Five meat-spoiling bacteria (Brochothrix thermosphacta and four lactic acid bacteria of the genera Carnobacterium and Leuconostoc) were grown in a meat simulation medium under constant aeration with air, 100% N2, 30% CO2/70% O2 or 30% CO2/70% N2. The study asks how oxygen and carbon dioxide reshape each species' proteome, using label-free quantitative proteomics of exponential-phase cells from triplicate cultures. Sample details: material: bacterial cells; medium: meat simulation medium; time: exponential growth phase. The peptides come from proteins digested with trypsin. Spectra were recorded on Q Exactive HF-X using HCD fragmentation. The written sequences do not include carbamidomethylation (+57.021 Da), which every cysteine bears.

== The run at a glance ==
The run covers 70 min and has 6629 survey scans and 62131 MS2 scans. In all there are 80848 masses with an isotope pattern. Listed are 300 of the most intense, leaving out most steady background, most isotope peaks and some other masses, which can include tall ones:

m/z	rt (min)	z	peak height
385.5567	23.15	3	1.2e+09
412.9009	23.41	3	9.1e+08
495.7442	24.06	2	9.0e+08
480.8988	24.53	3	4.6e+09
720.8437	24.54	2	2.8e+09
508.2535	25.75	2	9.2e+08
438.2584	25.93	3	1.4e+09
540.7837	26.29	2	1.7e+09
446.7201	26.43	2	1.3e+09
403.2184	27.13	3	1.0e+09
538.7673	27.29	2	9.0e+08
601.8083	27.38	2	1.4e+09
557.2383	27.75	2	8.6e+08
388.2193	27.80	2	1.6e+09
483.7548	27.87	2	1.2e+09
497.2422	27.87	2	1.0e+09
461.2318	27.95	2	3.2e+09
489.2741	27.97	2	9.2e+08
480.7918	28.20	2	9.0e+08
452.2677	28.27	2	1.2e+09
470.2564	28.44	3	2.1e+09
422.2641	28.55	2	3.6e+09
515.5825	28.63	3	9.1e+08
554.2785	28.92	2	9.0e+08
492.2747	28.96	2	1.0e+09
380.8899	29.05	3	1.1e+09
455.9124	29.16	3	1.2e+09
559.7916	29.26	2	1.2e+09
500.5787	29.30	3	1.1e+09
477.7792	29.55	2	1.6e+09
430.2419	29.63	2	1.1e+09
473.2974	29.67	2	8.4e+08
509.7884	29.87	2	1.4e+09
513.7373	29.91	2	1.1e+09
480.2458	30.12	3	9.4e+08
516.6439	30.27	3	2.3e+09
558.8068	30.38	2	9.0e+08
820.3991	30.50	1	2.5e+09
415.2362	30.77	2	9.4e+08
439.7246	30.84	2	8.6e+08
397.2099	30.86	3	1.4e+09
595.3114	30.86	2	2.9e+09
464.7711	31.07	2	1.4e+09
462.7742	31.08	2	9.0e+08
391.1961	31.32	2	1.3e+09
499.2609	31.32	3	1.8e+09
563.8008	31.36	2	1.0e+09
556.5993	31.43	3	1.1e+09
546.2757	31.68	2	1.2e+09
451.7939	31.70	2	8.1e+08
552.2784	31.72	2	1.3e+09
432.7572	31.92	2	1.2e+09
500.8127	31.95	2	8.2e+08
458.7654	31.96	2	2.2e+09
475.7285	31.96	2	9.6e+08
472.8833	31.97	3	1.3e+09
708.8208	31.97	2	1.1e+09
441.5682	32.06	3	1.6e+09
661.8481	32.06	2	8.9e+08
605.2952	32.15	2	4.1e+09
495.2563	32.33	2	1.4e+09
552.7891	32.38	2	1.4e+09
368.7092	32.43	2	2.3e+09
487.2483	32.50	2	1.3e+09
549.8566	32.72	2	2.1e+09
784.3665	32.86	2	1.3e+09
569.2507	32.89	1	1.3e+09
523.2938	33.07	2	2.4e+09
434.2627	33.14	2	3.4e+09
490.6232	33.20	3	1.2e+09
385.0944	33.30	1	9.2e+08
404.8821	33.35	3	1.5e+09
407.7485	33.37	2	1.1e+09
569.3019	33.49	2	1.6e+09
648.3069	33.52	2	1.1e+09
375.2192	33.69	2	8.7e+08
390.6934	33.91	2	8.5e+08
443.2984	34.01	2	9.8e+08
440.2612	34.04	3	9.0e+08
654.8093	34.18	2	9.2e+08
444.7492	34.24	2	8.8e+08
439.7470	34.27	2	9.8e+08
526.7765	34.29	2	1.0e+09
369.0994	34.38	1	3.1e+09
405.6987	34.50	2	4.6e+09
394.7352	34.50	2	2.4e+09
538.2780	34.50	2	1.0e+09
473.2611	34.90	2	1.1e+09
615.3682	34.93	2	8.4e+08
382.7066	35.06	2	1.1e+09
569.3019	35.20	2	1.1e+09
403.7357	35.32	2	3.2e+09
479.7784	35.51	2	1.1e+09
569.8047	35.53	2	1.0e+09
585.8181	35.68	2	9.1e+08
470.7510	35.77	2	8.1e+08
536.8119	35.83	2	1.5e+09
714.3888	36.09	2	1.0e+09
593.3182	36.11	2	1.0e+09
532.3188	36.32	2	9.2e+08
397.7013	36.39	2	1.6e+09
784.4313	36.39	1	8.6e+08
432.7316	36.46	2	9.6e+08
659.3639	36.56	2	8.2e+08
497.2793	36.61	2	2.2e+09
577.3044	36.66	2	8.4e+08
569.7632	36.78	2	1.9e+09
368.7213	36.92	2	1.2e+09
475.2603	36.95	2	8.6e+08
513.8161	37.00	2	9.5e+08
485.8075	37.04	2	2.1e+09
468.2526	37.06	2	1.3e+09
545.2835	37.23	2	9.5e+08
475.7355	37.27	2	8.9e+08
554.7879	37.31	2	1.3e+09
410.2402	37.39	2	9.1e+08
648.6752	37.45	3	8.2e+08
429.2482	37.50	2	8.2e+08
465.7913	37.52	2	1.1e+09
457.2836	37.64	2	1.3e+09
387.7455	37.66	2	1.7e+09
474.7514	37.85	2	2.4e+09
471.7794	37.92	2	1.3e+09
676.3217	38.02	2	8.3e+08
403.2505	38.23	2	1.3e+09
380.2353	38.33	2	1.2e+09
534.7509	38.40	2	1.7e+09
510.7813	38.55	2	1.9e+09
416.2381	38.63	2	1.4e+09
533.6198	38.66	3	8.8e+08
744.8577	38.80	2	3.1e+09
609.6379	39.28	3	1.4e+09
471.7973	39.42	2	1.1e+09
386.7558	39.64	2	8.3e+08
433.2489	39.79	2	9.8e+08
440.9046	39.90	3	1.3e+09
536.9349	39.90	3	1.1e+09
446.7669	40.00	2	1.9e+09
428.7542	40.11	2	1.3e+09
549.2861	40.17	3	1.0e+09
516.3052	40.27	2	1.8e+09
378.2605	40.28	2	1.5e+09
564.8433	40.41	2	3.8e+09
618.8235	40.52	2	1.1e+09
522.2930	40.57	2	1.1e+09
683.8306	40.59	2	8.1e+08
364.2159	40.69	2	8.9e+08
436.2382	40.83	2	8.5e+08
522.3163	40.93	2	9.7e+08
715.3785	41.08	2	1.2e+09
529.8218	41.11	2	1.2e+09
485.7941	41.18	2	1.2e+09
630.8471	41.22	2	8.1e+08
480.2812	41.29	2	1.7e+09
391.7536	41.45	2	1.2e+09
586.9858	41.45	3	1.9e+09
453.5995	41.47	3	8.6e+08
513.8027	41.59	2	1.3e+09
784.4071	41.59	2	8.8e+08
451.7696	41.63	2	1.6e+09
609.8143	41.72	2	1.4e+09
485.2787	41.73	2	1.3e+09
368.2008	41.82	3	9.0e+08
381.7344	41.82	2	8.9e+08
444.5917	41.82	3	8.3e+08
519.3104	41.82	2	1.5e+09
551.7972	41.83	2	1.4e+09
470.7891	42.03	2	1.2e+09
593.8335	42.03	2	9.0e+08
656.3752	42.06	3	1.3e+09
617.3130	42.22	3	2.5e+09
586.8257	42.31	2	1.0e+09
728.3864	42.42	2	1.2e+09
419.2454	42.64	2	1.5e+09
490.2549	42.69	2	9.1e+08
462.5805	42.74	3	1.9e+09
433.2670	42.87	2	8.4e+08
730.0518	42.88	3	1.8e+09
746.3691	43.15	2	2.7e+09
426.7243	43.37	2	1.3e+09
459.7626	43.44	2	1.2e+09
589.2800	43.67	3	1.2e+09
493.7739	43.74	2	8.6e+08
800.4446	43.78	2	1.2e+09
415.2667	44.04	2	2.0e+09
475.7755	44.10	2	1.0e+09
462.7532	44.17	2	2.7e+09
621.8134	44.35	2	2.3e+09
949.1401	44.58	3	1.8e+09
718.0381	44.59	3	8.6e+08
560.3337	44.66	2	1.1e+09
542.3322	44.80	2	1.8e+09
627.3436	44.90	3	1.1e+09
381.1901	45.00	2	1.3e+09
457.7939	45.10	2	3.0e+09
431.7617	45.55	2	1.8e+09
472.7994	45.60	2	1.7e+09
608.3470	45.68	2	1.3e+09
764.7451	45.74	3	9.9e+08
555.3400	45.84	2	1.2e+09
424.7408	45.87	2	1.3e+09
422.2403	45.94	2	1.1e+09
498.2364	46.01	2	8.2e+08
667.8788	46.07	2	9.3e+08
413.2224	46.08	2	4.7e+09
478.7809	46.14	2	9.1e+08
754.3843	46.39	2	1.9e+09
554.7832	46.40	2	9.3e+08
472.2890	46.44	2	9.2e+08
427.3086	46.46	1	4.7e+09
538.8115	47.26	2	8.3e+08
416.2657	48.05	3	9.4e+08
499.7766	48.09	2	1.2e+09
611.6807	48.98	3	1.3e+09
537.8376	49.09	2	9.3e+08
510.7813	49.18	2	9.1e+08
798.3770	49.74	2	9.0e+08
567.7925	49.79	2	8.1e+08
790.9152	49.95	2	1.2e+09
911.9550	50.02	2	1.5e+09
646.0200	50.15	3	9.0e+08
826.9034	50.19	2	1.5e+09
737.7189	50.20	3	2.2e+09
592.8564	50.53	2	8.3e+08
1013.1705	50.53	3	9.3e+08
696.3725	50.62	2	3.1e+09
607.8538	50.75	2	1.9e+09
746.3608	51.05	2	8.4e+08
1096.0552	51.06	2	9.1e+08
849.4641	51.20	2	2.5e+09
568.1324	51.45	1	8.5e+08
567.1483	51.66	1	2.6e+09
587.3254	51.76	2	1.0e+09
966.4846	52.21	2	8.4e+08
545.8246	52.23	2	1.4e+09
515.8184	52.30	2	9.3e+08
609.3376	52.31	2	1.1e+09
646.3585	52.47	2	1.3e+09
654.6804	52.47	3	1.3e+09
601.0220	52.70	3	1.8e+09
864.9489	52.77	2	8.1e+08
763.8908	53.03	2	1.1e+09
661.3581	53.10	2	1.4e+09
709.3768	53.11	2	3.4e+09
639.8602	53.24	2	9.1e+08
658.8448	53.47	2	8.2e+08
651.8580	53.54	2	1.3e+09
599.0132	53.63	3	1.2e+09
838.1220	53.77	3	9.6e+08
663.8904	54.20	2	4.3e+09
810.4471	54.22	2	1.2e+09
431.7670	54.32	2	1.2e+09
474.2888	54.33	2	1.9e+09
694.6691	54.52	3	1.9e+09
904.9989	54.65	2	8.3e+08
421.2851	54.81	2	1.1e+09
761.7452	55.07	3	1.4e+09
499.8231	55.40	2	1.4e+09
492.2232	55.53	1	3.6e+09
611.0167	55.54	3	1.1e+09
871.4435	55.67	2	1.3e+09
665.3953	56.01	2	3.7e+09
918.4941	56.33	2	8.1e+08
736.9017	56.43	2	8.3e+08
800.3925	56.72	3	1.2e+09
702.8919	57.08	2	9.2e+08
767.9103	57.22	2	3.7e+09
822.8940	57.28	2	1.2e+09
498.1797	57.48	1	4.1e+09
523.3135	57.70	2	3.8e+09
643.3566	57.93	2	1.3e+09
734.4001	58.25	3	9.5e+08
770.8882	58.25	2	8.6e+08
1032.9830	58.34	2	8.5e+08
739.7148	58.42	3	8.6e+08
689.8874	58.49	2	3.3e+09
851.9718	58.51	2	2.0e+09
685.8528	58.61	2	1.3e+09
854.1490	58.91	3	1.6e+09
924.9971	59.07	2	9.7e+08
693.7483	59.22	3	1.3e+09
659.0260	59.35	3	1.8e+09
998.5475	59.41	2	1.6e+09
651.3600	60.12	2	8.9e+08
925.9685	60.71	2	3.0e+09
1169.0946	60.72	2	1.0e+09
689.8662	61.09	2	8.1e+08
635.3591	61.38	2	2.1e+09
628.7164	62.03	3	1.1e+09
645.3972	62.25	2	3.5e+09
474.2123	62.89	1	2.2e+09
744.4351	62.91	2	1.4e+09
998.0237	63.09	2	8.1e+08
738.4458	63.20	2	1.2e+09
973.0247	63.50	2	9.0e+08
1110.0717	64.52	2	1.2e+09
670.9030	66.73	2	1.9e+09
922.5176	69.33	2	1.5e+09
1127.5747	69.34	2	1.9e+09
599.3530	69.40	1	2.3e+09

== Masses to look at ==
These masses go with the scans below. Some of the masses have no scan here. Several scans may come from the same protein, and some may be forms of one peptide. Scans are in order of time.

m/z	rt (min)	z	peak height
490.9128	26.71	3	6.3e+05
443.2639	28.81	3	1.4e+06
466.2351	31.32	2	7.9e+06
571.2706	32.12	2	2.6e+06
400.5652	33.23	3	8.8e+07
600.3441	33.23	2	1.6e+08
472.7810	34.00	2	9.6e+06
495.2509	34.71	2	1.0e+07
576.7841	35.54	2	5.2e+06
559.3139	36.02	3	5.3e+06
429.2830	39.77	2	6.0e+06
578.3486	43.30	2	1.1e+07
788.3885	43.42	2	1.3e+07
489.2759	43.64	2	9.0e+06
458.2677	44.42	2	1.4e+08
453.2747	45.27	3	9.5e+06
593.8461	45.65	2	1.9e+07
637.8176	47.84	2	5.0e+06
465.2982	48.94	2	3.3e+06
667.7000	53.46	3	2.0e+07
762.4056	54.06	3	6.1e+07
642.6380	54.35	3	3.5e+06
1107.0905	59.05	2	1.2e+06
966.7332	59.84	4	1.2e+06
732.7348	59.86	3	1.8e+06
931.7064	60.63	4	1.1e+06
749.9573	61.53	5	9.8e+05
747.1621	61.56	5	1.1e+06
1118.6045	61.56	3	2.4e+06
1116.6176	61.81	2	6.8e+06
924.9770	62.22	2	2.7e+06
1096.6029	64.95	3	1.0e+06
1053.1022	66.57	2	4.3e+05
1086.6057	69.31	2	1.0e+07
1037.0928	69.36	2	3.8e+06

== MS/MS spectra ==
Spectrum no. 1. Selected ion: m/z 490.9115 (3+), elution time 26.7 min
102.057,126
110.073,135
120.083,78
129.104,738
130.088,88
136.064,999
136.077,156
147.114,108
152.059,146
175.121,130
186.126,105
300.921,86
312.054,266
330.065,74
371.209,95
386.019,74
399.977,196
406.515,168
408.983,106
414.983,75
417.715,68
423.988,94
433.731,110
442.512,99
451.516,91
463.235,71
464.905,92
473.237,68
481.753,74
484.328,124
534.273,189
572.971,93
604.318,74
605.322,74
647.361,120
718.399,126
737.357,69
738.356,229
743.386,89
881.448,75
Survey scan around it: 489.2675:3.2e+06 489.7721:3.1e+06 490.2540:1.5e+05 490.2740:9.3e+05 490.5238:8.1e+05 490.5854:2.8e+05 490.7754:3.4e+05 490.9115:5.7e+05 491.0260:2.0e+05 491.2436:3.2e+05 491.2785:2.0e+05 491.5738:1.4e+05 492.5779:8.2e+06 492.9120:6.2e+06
Peaks accounted for: none made
Top hit: unassigned

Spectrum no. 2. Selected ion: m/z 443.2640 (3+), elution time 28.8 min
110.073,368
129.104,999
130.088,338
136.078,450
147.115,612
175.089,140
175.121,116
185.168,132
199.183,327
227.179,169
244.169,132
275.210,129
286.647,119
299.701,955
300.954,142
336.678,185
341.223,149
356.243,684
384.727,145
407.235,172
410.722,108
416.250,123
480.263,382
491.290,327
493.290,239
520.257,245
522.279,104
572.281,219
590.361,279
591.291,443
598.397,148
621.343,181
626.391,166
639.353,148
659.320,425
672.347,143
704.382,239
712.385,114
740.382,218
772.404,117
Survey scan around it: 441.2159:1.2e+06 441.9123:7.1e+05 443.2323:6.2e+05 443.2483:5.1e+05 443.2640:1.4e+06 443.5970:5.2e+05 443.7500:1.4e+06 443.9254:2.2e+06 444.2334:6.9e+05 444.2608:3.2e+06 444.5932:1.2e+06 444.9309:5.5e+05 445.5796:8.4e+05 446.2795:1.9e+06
Peaks accounted for:
110.073: immonium H
129.104: y1-H2O
130.088: y1-NH3
147.115: y1
275.210: y2
491.290: y4
522.279: b5-H2O
590.361: y5
621.343: b6-H2O
639.353: b6
Top hit: TSHITVVVSEKK (fairly high)
Protein: Large ribosomal subunit protein uL22 (rplV, A0AAW9JRS0)

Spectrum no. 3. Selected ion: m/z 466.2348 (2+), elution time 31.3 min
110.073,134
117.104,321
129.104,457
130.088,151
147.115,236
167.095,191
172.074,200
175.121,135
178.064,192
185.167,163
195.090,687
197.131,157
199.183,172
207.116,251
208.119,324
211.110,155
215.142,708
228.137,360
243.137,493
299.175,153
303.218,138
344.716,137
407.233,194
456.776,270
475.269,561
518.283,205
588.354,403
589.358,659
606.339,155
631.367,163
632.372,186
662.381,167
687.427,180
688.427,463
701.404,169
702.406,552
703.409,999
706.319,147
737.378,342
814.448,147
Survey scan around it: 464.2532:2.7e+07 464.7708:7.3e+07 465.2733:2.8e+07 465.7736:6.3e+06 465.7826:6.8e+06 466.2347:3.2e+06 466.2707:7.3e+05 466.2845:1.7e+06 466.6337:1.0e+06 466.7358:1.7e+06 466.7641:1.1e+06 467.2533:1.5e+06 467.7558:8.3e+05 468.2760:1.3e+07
Peaks accounted for:
110.073: immonium H
130.088: y1-NH3
147.115: y1
167.095: a2
195.090: b2
606.339: y5
737.378: y6
Top hit: GHMSLQMK (fairly high)
Protein: 3-hydroxy-3-methylglutaryl coenzyme A reductase (RAK27_11090, A0AAW9K3U0)

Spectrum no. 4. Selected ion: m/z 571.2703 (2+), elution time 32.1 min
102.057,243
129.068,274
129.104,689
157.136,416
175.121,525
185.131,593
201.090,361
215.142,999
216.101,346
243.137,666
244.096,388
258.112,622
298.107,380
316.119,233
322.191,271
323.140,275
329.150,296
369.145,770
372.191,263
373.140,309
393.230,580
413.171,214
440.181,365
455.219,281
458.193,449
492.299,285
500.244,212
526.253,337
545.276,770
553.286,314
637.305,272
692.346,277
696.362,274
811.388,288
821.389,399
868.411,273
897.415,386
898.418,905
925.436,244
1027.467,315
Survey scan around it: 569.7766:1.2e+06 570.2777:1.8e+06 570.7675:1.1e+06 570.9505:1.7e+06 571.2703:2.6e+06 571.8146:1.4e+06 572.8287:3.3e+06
Peaks accounted for: none made
Top hit: unidentified

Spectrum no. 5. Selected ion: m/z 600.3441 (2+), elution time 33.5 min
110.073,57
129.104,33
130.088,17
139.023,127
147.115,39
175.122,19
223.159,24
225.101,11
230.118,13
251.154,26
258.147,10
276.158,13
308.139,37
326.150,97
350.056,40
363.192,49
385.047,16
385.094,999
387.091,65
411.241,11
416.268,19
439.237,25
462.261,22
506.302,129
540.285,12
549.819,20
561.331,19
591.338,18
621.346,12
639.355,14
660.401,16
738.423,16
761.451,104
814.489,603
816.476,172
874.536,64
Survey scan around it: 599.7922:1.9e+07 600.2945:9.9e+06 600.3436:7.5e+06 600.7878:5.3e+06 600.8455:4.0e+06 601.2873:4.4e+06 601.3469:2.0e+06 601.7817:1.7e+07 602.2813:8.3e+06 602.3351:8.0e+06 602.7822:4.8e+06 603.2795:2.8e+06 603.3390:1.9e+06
Relative to scan 2, this peptide measures about 128.10 Da lighter. Recurring here: scan 2's b6 and y1. Shifted by that mass: scan 2's y4 to 363.192 (y3 here), y5 to 462.261 (y4 here).
Peaks accounted for:
110.073: immonium H
129.104: y1-H2O
130.088: y1-NH3
147.115: y1
258.147: y2-H2O
276.158: y2
308.139: b3-H2O
326.150: b3
363.192: y3
411.241: a4
439.237: b4
462.261: y4
506.302: y9 2+
540.285: b5
549.819: y10 2+
561.331: y5
591.338: precursor-H2O 2+
621.346: b6-H2O
639.355: b6
660.401: y6
738.423: b7
761.451: y7
874.536: y8
Top hit: TSHITVVVSEK (high)
Protein: Large ribosomal subunit protein uL22 (rplV, A0AAW9JRS0)

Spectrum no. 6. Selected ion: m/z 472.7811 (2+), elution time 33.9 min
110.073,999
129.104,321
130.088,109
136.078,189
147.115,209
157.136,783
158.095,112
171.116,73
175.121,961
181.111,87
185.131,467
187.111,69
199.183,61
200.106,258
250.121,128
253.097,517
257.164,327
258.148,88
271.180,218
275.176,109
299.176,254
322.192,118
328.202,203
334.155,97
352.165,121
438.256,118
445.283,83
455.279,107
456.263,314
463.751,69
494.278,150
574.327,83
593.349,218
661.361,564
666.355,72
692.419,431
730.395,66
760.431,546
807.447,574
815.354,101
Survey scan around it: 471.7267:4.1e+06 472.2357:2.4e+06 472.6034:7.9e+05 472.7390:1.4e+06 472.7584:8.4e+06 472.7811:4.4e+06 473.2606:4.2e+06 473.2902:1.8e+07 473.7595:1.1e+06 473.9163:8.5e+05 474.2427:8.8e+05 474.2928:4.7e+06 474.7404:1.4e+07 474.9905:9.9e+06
Peaks accounted for:
129.104: y1-H2O
130.088: y1-NH3
147.115: y1
157.136: a2
185.131: b2
257.164: y2-H2O
258.148: y2-NH3
275.176: y2
299.176: internal-GIQ
445.283: y4
574.327: y5
661.361: y6
760.431: y7
Top hit: ALVSEGIQK (high)
Protein: 3-hydroxy-3-methylglutaryl coenzyme A reductase (RAK27_11090, A0AAW9K3U0)
Likely co-fragmented peptide: HDVVAFTR/2 at m/z 472.76, with y1 175.121, b2 253.097, b3 352.165, y4 494.278, y5 593.349, y6 692.419, y7 807.447

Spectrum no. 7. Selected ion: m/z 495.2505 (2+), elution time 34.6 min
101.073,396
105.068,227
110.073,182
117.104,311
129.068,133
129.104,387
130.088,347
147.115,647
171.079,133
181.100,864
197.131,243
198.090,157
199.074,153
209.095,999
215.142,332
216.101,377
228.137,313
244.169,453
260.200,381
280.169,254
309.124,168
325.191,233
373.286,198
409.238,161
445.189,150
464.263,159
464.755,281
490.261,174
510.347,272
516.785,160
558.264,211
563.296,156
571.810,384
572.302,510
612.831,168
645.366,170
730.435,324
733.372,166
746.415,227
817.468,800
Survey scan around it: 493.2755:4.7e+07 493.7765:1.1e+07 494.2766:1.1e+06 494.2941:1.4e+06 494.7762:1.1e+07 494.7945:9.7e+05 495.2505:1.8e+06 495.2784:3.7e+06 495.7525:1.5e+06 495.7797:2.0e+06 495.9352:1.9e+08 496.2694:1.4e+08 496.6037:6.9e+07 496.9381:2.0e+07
Peaks accounted for:
101.073: a2
129.068: b2
558.264: y4-NH3
733.372: y6
Top hit: GAGAGTWVDR (low)
Protein: WxL domain-containing protein (RAK27_13220, A0AAW9JVK1), if the peptide is right

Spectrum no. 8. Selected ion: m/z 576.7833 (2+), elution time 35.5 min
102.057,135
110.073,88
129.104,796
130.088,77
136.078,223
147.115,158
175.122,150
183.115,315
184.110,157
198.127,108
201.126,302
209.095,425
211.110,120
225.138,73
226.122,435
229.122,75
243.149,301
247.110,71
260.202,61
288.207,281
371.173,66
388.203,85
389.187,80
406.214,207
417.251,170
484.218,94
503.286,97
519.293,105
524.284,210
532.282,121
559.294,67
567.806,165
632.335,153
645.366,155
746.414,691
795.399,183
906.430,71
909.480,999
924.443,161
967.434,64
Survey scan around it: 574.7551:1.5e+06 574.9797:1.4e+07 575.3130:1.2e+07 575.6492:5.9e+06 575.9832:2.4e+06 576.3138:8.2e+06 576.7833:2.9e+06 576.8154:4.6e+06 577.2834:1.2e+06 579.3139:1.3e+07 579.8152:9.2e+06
Peaks accounted for:
102.057: a1
129.104: y1-H2O
130.088: y1-NH3
136.078: immonium Y
147.115: y1
201.126: a2
211.110: b2-H2O
229.122: b2
260.202: y2
503.286: y4
632.335: y5
795.399: y6
906.430: y7-H2O
924.443: y7
Top hit: EVEYENEIK (high)
Protein: Lipoprotein (RAK27_02830, A0AAW9JZ25)
Likely co-fragmented peptide: NKYTIDEIR/2 at m/z 576.31, with y1 175.122, b2 243.149, y2 288.207, b3 406.214, y3 417.251, y4 532.282, y5 645.366, y6 746.414, y7 909.480

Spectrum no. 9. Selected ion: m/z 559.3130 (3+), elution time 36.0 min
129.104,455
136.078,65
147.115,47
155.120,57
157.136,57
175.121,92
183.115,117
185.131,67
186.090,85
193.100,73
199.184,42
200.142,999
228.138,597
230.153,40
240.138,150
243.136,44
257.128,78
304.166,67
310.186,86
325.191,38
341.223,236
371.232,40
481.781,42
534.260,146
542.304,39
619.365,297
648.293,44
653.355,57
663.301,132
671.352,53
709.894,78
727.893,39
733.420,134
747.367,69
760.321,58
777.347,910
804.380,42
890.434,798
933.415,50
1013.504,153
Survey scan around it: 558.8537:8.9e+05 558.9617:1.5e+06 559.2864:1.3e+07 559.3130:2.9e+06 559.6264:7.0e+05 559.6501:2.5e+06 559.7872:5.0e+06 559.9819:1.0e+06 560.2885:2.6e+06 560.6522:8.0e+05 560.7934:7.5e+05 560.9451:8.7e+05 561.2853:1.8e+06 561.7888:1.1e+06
Peaks accounted for:
136.078: immonium Y
175.121: y1
230.153: a2
240.138: b2-H2O
310.186: y5 2+
371.232: b3
481.781: y8 2+
619.365: y5
653.355: y11 2+
709.894: y12 2+
Top hit: EKIEVDTKNPAYIR (fairly high)
Protein: Response regulator transcription factor (RAK27_08885, A0AAW9JQ28)

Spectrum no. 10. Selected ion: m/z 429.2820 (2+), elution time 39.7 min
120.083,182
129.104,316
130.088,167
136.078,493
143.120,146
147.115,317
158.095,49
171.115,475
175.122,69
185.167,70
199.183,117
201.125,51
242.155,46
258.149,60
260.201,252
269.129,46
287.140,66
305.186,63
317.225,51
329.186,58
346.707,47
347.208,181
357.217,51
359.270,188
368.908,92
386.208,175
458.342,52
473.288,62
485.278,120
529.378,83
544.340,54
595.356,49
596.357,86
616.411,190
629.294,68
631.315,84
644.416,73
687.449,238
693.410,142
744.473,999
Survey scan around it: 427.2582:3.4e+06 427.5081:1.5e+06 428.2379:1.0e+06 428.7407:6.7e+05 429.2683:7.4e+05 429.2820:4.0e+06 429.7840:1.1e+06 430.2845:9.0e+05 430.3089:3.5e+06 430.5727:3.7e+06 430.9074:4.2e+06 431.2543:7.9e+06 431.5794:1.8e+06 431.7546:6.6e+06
Peaks accounted for:
129.104: y1-H2O
130.088: y1-NH3
143.120: a2
147.115: y1
171.115: b2
242.155: b3
258.149: internal-SAV
260.201: y2
287.140: internal-GASA
329.186: b4
357.217: internal-SAVV
359.270: y3
458.342: y4
529.378: y5
616.411: y6
687.449: y7
744.473: y8
Top hit: IGASAVVLK (high)
Protein: Serine acetyltransferase (epsC, A0AAW9JW52)

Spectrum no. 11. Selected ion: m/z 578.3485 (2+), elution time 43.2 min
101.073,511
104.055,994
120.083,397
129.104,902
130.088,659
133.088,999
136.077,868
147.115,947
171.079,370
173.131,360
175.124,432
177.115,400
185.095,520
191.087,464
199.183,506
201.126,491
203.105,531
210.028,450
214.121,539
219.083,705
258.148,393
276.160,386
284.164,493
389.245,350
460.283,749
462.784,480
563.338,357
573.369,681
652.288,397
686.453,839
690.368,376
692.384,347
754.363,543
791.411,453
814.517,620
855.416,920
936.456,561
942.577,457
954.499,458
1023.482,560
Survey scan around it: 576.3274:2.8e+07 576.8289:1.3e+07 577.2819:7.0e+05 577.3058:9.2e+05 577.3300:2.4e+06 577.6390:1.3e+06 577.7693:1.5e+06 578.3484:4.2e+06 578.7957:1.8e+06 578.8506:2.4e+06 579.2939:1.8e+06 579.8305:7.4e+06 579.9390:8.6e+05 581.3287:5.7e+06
Peaks accounted for:
101.073: immonium Q
129.104: y1-H2O
130.088: y1-NH3
147.115: y1
214.121: b2
258.148: y2-H2O
276.160: y2
389.245: y3
460.283: y4
462.784: y8-H2O 2+
573.369: y5
686.453: y6
814.517: y7
942.577: y8
Top hit: VNQQLLAIEK (high)
Protein: 3-hydroxy-3-methylglutaryl coenzyme A reductase (RAK27_11090, A0AAW9K3U0)

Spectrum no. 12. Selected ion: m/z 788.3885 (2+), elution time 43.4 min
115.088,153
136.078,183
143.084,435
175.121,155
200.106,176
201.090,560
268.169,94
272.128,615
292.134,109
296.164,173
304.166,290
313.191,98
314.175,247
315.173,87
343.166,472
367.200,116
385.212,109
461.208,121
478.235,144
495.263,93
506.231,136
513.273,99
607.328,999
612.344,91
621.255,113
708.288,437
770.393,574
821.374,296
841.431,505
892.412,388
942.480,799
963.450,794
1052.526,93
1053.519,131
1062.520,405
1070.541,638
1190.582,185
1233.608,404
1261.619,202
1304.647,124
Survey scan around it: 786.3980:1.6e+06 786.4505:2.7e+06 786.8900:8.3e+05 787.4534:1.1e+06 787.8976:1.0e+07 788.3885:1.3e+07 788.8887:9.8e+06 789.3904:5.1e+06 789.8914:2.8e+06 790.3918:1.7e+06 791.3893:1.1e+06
Peaks accounted for:
115.088: a2
136.078: immonium Y
143.084: b2
175.121: y1
272.128: b3
292.134: internal-YQ
315.173: a4
343.166: b4
478.235: a5
506.231: b5
607.328: y5
770.393: y6
841.431: y7
942.480: y8
1052.526: y9-H2O
1053.519: y9-NH3
1070.541: y9
1233.608: y10
1304.647: y11
Top hit: AAEAYQTAYPSFTR (high)
Protein: Tetratricopeptide repeat protein (RAK27_17525, A0AAW9K0T1)
Likely co-fragmented peptide: EAIAQVAAISSDDER/2 at m/z 787.90, with b2 201.090, y2 304.166, b3 314.175, b4 385.212, b5 513.273, b6 612.344, y5 621.255, y6 708.288, y7 821.374, y8 892.412, y9 963.450, y10 1062.520, y11 1190.582, y12 1261.619

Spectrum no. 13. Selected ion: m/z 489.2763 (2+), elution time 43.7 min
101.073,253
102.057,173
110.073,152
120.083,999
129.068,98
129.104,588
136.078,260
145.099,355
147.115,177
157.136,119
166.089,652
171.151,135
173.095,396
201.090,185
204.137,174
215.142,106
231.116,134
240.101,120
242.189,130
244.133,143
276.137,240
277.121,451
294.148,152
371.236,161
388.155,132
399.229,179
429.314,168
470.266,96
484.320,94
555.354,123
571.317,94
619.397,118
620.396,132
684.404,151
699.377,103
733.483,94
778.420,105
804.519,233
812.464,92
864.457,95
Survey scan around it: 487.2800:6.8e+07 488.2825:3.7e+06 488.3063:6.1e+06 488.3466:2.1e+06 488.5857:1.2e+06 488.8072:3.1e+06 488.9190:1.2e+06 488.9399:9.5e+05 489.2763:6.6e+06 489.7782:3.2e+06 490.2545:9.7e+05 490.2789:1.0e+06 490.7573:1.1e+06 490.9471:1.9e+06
Peaks accounted for:
101.073: immonium Q
102.057: immonium E
120.083: immonium F
166.089: y1
242.189: b2
276.137: y2-H2O
277.121: y2-NH3
294.148: y2
371.236: b3
484.320: b4
555.354: b5
684.404: b6
812.464: b7
864.457: y7
Top hit: IKELAEQF (high)
Protein: Lipoprotein (RAK27_02830, A0AAW9JZ25)

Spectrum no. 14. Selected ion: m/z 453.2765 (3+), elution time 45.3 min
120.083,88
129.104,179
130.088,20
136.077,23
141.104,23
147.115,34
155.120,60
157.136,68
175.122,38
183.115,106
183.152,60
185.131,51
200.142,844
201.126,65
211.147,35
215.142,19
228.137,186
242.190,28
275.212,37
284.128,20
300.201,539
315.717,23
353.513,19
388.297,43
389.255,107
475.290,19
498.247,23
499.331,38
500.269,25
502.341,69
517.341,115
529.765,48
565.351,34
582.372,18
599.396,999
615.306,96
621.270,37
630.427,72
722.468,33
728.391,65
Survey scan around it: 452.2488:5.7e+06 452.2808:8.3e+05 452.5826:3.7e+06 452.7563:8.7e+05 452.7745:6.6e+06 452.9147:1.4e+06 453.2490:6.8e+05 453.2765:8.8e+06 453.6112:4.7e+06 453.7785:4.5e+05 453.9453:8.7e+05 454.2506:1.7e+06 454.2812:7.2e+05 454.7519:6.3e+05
Peaks accounted for:
129.104: y1-H2O
130.088: y1-NH3
147.115: y1
201.126: a2
275.212: y2
315.717: y5 2+
388.297: y3
499.331: y4-H2O
517.341: y4
565.351: y9 2+
615.306: b5
630.427: y5
728.391: b6
Top hit: DLKEEIIELKK (fairly high)
Protein: Lipoprotein (RAK27_02830, A0AAW9JZ25)

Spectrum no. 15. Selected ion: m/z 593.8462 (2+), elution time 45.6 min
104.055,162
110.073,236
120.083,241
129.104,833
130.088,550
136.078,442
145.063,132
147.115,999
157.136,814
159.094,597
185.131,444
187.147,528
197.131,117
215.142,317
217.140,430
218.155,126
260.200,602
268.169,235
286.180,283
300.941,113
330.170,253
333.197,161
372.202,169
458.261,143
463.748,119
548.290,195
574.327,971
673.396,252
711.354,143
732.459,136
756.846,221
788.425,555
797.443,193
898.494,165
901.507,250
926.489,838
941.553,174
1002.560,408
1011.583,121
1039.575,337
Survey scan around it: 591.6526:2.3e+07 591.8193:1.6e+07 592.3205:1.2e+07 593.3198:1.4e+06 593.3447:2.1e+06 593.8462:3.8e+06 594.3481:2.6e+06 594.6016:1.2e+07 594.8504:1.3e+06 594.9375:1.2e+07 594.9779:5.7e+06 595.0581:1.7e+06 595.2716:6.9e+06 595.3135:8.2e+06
Peaks accounted for:
129.104: y1-H2O
130.088: y1-NH3
147.115: y1
157.136: a2
185.131: b2
187.147: internal-IT-CO
197.131: internal-VP
215.142: internal-IT
218.155: y2
268.169: b3-H2O
286.180: b3
330.170: internal-TLD
574.327: y6
673.396: y7
788.425: y8
901.507: y9
1002.560: y10
Top hit: AITLDVPGTTAK (high)
Protein: WxL domain-containing protein (RAK27_13220, A0AAW9JVK1)

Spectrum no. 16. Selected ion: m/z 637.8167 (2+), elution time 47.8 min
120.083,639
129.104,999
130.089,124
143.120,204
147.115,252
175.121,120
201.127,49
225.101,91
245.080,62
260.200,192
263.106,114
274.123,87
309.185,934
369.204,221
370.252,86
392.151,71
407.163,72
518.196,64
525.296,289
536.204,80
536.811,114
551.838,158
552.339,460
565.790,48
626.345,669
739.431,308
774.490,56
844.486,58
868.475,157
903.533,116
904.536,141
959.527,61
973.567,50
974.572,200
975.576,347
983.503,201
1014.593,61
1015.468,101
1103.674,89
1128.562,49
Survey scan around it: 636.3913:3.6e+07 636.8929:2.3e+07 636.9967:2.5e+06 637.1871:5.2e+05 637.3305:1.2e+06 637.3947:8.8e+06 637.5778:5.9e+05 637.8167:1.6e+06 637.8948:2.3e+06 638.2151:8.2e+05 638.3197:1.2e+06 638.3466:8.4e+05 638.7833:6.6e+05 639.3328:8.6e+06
Peaks accounted for: none made
Top hit: unidentified

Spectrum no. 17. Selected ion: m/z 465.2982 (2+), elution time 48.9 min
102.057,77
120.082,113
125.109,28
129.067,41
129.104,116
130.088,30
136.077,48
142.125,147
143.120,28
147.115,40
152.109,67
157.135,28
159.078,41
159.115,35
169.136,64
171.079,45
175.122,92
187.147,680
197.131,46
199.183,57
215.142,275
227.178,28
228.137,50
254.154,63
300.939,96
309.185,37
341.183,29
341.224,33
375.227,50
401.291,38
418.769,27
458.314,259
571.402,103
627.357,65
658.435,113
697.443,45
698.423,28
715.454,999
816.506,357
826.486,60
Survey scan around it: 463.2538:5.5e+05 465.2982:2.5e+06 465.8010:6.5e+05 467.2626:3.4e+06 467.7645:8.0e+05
Peaks accounted for:
159.078: internal-TG
175.122: y1
187.147: a2
197.131: b2-H2O
199.183: internal-LL-CO
215.142: b2
227.178: internal-LL
254.154: b3-H2O
341.183: b4-H2O
401.291: y3
458.314: y4
571.402: y5
658.435: y6
697.443: y7-H2O
698.423: y7-NH3
715.454: y7
816.506: y8
Top hit: LTGSLGLLR (high)
Protein: DUF2000 domain-containing protein (RAK27_10035, A0AAW9K3D7)

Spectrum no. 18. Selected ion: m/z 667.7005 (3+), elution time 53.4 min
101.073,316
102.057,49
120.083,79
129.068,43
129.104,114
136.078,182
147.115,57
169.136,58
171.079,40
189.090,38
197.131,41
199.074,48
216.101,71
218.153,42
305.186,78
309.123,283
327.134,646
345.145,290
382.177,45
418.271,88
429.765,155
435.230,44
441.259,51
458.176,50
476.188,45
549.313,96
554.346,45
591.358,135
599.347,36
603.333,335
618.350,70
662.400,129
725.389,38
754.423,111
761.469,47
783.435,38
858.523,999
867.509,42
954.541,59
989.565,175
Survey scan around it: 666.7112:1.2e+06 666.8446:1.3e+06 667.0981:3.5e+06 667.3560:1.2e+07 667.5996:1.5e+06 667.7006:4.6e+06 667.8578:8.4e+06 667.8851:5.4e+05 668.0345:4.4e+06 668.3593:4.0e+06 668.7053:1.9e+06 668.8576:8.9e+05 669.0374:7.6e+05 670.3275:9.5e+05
Peaks accounted for:
102.057: immonium E
129.104: y1-H2O
136.078: immonium Y
147.115: y1
218.153: y2
591.358: y5
599.347: b5
754.423: y6
783.435: b7
867.509: y7
954.541: y8
Top hit: LKELDPSYTSLYPYLAK (fairly high)
Protein: Tetratricopeptide repeat protein (RAK27_17525, A0AAW9K0T1)

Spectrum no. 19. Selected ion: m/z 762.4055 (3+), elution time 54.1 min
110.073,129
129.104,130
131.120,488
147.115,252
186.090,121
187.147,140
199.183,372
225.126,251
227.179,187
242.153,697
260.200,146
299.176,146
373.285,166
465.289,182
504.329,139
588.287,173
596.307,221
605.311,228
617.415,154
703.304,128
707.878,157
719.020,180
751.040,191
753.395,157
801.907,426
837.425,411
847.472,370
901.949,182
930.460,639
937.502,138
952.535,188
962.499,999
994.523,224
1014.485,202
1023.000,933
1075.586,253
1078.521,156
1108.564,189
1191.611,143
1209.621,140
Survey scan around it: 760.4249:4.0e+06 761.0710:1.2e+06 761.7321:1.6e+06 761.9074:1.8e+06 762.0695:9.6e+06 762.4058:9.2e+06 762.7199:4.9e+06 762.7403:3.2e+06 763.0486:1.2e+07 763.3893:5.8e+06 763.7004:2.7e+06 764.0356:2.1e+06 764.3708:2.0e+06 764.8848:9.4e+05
Peaks accounted for: none made
Top hit: none found

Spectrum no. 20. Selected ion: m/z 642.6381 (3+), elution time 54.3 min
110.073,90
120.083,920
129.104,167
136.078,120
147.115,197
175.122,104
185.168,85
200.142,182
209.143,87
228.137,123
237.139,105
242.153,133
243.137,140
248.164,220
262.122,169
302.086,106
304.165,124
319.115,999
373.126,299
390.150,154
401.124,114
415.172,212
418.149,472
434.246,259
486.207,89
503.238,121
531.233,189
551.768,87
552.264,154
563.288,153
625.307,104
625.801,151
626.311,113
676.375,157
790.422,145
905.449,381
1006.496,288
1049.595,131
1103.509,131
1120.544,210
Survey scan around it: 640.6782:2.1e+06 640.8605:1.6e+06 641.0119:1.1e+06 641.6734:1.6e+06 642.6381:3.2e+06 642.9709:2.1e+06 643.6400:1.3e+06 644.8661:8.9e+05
Peaks accounted for: none made
Top hit: unknown

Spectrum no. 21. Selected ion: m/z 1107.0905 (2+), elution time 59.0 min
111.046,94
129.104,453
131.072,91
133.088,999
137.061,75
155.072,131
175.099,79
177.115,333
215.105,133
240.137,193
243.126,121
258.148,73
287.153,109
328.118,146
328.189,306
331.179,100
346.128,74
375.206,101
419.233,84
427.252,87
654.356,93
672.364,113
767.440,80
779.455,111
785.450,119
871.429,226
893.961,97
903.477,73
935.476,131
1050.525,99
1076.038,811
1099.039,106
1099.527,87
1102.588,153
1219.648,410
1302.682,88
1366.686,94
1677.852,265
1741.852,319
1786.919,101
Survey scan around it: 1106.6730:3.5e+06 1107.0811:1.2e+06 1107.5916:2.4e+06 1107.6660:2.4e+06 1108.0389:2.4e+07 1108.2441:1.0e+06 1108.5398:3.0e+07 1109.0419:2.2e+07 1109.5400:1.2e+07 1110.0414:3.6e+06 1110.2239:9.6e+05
Peaks accounted for: none made
Top hit: unknown

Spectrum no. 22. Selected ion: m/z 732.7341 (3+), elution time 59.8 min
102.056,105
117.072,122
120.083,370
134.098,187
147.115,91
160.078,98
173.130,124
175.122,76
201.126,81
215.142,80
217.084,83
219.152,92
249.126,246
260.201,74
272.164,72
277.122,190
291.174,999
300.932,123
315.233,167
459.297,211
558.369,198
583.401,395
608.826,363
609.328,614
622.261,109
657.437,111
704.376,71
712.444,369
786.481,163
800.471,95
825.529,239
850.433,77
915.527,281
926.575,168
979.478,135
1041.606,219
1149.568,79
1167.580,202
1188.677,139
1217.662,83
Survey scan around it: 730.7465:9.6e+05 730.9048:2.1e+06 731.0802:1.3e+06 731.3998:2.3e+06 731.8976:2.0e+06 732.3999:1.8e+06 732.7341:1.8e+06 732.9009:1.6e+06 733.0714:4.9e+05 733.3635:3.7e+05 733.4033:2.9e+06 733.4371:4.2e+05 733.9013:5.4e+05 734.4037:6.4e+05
Peaks accounted for:
102.056: immonium E
147.115: y1
173.130: a2
201.126: b2
260.201: y2
272.164: b3
459.297: y4
558.369: y5
657.437: y6
786.481: y7
915.527: y8
1149.568: b12-H2O
1167.580: b12
Top hit: SLAIHAGATESEIEEVVAQLK with an M+1 precursor (high)
Protein: 3-hydroxy-3-methylglutaryl coenzyme A reductase (RAK27_11090, A0AAW9K3U0)

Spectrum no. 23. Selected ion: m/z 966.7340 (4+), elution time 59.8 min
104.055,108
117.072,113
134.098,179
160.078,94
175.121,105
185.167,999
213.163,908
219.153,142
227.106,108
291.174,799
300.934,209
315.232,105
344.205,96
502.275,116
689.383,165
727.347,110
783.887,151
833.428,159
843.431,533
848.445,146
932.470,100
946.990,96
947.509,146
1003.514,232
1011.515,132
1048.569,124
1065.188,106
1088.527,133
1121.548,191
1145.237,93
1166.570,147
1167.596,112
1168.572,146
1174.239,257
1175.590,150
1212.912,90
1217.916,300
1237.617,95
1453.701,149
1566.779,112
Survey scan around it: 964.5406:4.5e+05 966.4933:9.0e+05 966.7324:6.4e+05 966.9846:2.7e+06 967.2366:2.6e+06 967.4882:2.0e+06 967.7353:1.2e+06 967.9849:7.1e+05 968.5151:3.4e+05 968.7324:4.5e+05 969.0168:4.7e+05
Peaks accounted for:
104.055: immonium M
175.121: y1
185.167: a2
213.163: b2
344.205: b3
502.275: b5
689.383: y6
727.347: y13 2+
783.887: y14 2+
833.428: y15 2+
932.470: y8
946.990: y17 2+
1003.514: y9
1011.515: y18 2+
1088.527: y29 3+
1121.548: y30 3+
1145.237: y31 3+
1166.570: y10
1174.239: y32 3+
1217.916: y33 3+
1237.617: b12
1453.701: y13
1566.779: y14
Top hit: VLMSAVANAEHNYDLDVENLVISEAYANEGPTMKR (fairly high)
Protein: Large ribosomal subunit protein uL22 (rplV, A0AAW9JRS0)

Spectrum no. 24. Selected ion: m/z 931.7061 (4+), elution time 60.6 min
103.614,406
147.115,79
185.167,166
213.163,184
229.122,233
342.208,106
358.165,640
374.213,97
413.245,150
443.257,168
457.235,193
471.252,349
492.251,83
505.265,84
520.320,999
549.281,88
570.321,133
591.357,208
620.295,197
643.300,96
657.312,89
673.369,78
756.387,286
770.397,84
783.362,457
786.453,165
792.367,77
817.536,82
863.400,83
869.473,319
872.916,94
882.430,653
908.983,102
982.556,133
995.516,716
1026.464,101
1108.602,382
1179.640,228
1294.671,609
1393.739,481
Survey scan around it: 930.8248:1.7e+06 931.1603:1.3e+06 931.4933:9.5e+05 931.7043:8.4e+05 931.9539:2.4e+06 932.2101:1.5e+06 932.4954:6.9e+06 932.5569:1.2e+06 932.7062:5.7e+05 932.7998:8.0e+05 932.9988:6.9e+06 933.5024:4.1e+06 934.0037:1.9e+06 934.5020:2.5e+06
Against scan 23, this peptide measures about 140.11 Da lighter. Shared peaks include scan 23's b2. Moved by the same mass: that scan's y6 to 549.281 (y5 here), y8 to 792.367 (y7 here), y9 to 863.400 (y8 here), y10 to 1026.464 (y9 here).
Peaks accounted for:
147.115: y1
185.167: a2
213.163: b2
492.251: y4
549.281: y5
792.367: y7
863.400: y8
1026.464: y9
Top hit: VLMSAVANAEHNYDLDVENLVISEAYANEGPTM(ox)K (low)
Protein: Large ribosomal subunit protein uL22 (rplV, A0AAW9JRS0), if the peptide is right

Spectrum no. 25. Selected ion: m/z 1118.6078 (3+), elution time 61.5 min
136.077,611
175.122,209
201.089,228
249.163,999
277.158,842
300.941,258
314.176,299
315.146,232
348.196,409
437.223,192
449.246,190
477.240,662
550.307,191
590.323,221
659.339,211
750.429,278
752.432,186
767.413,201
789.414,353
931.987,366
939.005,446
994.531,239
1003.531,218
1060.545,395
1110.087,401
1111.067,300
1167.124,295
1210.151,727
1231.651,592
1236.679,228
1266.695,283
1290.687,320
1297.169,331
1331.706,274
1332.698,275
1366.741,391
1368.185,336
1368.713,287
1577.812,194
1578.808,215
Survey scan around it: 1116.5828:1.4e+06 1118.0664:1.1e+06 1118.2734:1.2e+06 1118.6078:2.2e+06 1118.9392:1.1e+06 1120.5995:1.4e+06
Peaks accounted for:
136.077: immonium Y
175.122: y1
437.223: y3
550.307: y4
752.432: b16 2+
1231.651: y10
Top hit: IVLIGANHAGIAASNTILDNYPENELVIFDR with an M+1 precursor (low)
Protein: NADH oxidase (RAK27_10665, A0AAW9JZT0), if the peptide is right

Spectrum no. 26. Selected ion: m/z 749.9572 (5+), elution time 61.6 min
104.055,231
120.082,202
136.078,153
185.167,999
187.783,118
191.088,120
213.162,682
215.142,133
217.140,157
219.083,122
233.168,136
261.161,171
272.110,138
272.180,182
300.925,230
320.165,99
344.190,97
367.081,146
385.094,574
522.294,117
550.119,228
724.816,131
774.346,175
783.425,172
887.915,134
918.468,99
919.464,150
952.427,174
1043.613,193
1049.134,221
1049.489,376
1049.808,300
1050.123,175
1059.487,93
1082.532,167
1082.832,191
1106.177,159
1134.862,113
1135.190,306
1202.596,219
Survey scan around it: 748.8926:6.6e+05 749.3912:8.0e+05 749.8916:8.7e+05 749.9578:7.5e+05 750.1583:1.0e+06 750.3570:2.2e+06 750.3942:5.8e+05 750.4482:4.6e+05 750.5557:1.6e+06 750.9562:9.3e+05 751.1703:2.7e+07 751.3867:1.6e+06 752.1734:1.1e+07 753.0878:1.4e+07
Peaks accounted for:
104.055: immonium M
136.078: immonium Y
185.167: a2
213.162: b2
724.816: y13 2+
774.346: y14 2+
887.915: y16 2+
952.427: y17 2+
1049.134: y28 3+
1059.487: y19 2+
1134.862: y31 3+
1135.190: y31 3+ iso1
Top hit: VLMSAVANAEHNYDLDVENLVISEAYANEGPTMK, carrying a calcium ion in place of two protons (+37.947 Da) at an undetermined site (low)
Protein: Large ribosomal subunit protein uL22 (rplV, A0AAW9JRS0), if the peptide is right

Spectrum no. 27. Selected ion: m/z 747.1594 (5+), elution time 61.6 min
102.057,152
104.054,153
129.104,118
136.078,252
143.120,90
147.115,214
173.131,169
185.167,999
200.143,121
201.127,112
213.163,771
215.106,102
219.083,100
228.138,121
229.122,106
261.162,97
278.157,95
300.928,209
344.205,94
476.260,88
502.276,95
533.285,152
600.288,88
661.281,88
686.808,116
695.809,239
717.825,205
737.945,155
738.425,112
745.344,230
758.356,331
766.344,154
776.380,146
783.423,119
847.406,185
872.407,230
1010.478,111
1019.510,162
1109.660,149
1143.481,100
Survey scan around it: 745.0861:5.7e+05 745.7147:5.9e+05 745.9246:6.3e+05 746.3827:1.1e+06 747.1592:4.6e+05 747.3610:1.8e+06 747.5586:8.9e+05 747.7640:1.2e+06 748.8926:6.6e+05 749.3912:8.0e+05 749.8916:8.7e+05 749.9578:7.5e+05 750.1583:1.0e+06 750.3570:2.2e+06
Peaks accounted for:
102.057: immonium E
104.054: immonium M
129.104: y1-H2O
136.078: immonium Y
147.115: y1
173.131: internal-IS-CO
185.167: a2
200.143: internal-NL-CO
201.127: internal-IS
213.163: b2
215.106: internal-DV
219.083: internal-MS
228.138: internal-NL
229.122: internal-DL
278.157: y2
344.205: b3
476.260: y4
502.276: b5
533.285: y5
661.281: y12 2+
717.825: y13 2+
758.356: b14 2+
776.380: y7
847.406: y8
872.407: b16 2+
1010.478: y9
Top hit: VLMSAVANAEHNYDLDVENLVISEAYANEGPTMK and an aluminium ion in place of three protons (+23.958 Da), position not fixed by the fragments (low)
Protein: Large ribosomal subunit protein uL22 (rplV, A0AAW9JRS0), if the peptide is right

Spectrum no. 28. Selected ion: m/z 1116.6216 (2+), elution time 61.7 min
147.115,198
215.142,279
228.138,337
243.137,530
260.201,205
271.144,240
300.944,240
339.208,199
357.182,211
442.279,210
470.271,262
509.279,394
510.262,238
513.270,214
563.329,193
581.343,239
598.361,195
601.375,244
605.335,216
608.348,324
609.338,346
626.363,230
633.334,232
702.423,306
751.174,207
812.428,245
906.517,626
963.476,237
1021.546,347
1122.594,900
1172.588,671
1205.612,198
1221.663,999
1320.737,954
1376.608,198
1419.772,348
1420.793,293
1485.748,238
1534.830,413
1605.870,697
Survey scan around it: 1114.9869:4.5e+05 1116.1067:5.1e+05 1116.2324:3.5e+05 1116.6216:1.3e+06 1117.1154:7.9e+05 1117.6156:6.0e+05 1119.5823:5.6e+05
Peaks accounted for: none made
Top hit: none found

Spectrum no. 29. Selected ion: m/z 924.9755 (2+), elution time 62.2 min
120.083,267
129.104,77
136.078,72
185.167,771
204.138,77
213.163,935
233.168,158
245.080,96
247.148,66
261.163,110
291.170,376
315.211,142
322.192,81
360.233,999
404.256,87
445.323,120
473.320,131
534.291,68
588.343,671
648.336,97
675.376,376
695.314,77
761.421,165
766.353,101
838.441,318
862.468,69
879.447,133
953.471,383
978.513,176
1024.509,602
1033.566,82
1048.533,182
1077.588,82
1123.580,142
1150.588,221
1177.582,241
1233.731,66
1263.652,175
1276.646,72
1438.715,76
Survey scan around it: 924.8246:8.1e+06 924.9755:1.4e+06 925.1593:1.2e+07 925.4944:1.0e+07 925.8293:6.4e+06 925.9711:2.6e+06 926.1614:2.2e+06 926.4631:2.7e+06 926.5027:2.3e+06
Peaks accounted for:
120.083: immonium F
322.192: y2
695.314: y6
766.353: y7
879.447: y8
953.471: b10-NH3
978.513: y9
1077.588: y10
1263.652: y12
Top hit: GIMNGIDAVVLASGNDFR (fairly high)
Protein: 3-hydroxy-3-methylglutaryl coenzyme A reductase (RAK27_11090, A0AAW9K3U0)

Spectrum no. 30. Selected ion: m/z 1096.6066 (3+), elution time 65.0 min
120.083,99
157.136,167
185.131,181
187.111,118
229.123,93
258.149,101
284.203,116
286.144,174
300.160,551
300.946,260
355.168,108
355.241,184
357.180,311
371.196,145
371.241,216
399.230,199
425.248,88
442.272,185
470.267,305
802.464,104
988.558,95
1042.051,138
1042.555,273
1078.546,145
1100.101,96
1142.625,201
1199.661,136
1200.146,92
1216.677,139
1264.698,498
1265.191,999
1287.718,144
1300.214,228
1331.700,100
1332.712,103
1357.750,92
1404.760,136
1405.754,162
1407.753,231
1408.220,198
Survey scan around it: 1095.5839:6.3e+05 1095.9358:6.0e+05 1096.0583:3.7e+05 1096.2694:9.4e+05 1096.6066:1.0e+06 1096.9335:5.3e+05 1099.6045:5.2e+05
Peaks accounted for: none made
Top hit: unknown

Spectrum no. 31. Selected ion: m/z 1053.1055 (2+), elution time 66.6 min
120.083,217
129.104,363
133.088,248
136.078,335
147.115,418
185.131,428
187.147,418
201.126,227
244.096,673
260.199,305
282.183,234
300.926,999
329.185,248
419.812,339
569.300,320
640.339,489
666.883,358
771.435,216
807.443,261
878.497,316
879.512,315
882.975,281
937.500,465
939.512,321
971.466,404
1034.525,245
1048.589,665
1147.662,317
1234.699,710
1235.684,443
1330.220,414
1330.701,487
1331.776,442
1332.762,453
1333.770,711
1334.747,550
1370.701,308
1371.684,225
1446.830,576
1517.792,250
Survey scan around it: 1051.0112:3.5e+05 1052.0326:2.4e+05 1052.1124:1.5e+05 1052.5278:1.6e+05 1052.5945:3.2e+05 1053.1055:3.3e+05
Peaks accounted for:
120.083: immonium F
129.104: y1-H2O
147.115: y1
260.199: y2
640.339: b7-H2O
771.435: b8
807.443: y7
878.497: y8
939.512: b10-H2O
1048.589: y10
1147.662: y11
1234.699: y12
1333.770: y13
1446.830: y14
Top hit: ASELASVIVSVGLAQNFSALK with an M+1 precursor (fairly high)
Protein: 3-hydroxy-3-methylglutaryl coenzyme A reductase (RAK27_11090, A0AAW9K3U0)

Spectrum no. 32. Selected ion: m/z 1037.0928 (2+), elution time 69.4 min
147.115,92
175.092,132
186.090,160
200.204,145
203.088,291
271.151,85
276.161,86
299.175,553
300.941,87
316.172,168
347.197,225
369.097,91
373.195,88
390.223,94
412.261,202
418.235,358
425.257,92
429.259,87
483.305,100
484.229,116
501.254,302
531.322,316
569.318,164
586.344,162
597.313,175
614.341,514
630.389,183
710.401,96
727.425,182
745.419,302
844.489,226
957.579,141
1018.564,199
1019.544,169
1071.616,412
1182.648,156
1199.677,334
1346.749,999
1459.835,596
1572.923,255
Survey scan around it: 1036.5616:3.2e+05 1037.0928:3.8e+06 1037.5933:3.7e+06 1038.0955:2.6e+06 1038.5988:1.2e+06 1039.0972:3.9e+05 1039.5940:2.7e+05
Peaks accounted for:
147.115: y1
175.092: a2
186.090: internal-GQ
203.088: b2
276.161: y2
299.175: internal-IGQ
316.172: b3
347.197: y3
373.195: b4
412.261: internal-IGQL
418.235: y4
484.229: b5-NH3
501.254: b5
531.322: y5
586.344: a6
597.313: b6-NH3
614.341: b6
630.389: y6
710.401: b7-NH3
727.425: b7
745.419: y7
844.489: y8
957.579: y9
1071.616: y10
1182.648: y11-NH3
1199.677: y11
1346.749: y12
1459.835: y13
1572.923: y14
Top hit: AMIGQLIFQNLVDVLAAEK (high)
Protein: 3-hydroxy-3-methylglutaryl coenzyme A reductase (RAK27_11090, A0AAW9K3U0)

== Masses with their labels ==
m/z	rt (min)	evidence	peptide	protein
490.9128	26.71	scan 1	not assigned	-
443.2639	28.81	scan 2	TSHITVVVSEKK	rplV
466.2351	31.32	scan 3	GHMSLQMK	3-hydroxy-3-methylglutaryl coenzyme A reductase (A0AAW9K3U0)
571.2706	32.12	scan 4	not assigned	-
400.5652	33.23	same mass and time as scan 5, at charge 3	TSHITVVVSEK	rplV
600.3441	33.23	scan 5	TSHITVVVSEK	rplV
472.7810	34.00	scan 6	ALVSEGIQK	3-hydroxy-3-methylglutaryl coenzyme A reductase (A0AAW9K3U0)
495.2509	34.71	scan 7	GAGAGTWVDR (uncertain)	WxL domain-containing protein (A0AAW9JVK1), if the peptide is right
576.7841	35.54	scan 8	EVEYENEIK	Lipoprotein (A0AAW9JZ25)
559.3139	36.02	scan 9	EKIEVDTKNPAYIR	Response regulator transcription factor (A0AAW9JQ28)
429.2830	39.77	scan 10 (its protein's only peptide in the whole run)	IGASAVVLK	epsC (rests on one peptide)
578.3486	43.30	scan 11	VNQQLLAIEK	3-hydroxy-3-methylglutaryl coenzyme A reductase (A0AAW9K3U0)
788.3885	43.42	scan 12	AAEAYQTAYPSFTR	Tetratricopeptide repeat protein (A0AAW9K0T1)
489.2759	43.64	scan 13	IKELAEQF	Lipoprotein (A0AAW9JZ25)
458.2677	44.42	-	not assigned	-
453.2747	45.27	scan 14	DLKEEIIELKK	Lipoprotein (A0AAW9JZ25)
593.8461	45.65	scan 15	AITLDVPGTTAK	WxL domain-containing protein (A0AAW9JVK1)
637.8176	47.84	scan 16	not assigned	-
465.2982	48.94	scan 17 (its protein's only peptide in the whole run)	LTGSLGLLR	DUF2000 domain-containing protein (A0AAW9K3D7) (rests on one peptide)
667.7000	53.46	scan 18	LKELDPSYTSLYPYLAK	Tetratricopeptide repeat protein (A0AAW9K0T1)
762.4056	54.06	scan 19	not assigned	-
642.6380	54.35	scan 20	not assigned	-
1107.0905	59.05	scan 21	not assigned	-
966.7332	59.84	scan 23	VLMSAVANAEHNYDLDVENLVISEAYANEGPTMKR	rplV
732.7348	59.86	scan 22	SLAIHAGATESEIEEVVAQLK with an M+1 precursor	3-hydroxy-3-methylglutaryl coenzyme A reductase (A0AAW9K3U0)
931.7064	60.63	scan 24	VLMSAVANAEHNYDLDVENLVISEAYANEGPTM(ox)K (uncertain)	rplV, if the peptide is right
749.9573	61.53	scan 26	VLMSAVANAEHNYDLDVENLVISEAYANEGPTMK plus a calcium ion in place of two protons (+37.947 Da), site not determined (only a guess)	rplV, if the peptide is right
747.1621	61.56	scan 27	VLMSAVANAEHNYDLDVENLVISEAYANEGPTMK + an aluminium ion in place of three protons (+23.958 Da) (site open) (only a guess)	rplV, if the peptide is right
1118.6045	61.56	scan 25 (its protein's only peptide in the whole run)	IVLIGANHAGIAASNTILDNYPENELVIFDR with an M+1 precursor (uncertain)	NADH oxidase (A0AAW9JZT0), if the peptide is right (rests on one peptide)
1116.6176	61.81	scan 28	not assigned	-
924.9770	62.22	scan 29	GIMNGIDAVVLASGNDFR	3-hydroxy-3-methylglutaryl coenzyme A reductase (A0AAW9K3U0)
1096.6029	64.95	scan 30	not assigned	-
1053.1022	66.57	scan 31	ASELASVIVSVGLAQNFSALK with an M+1 precursor	3-hydroxy-3-methylglutaryl coenzyme A reductase (A0AAW9K3U0)
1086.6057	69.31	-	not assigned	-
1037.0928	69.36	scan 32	AMIGQLIFQNLVDVLAAEK	3-hydroxy-3-methylglutaryl coenzyme A reductase (A0AAW9K3U0)

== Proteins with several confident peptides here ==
- Scans 2, 5 and 23: 3 peptides of Large ribosomal subunit protein uL22 (rplV, A0AAW9JRS0). These scans cover residues 55-89 and 105-116 of its 118 residues. Scans 24, 26 and 27 may belong here too.
- Scans 3, 6, 11, 22, 29, 31 and 32: 7 peptides of 3-hydroxy-3-methylglutaryl coenzyme A reductase (RAK27_11090, A0AAW9K3U0). These scans cover residues 109-127, 267-284 and 339-407 of its 425 residues.
- Scans 8, 13 and 14: 3 peptides of Lipoprotein (RAK27_02830, A0AAW9JZ25). These scans cover residues 24-32, 97-107 and 125-132 of its 132 residues.
- Scans 12 and 18: 2 peptides of Tetratricopeptide repeat protein (RAK27_17525, A0AAW9K0T1). These scans cover residues 230-246 and 359-372 of its 421 residues.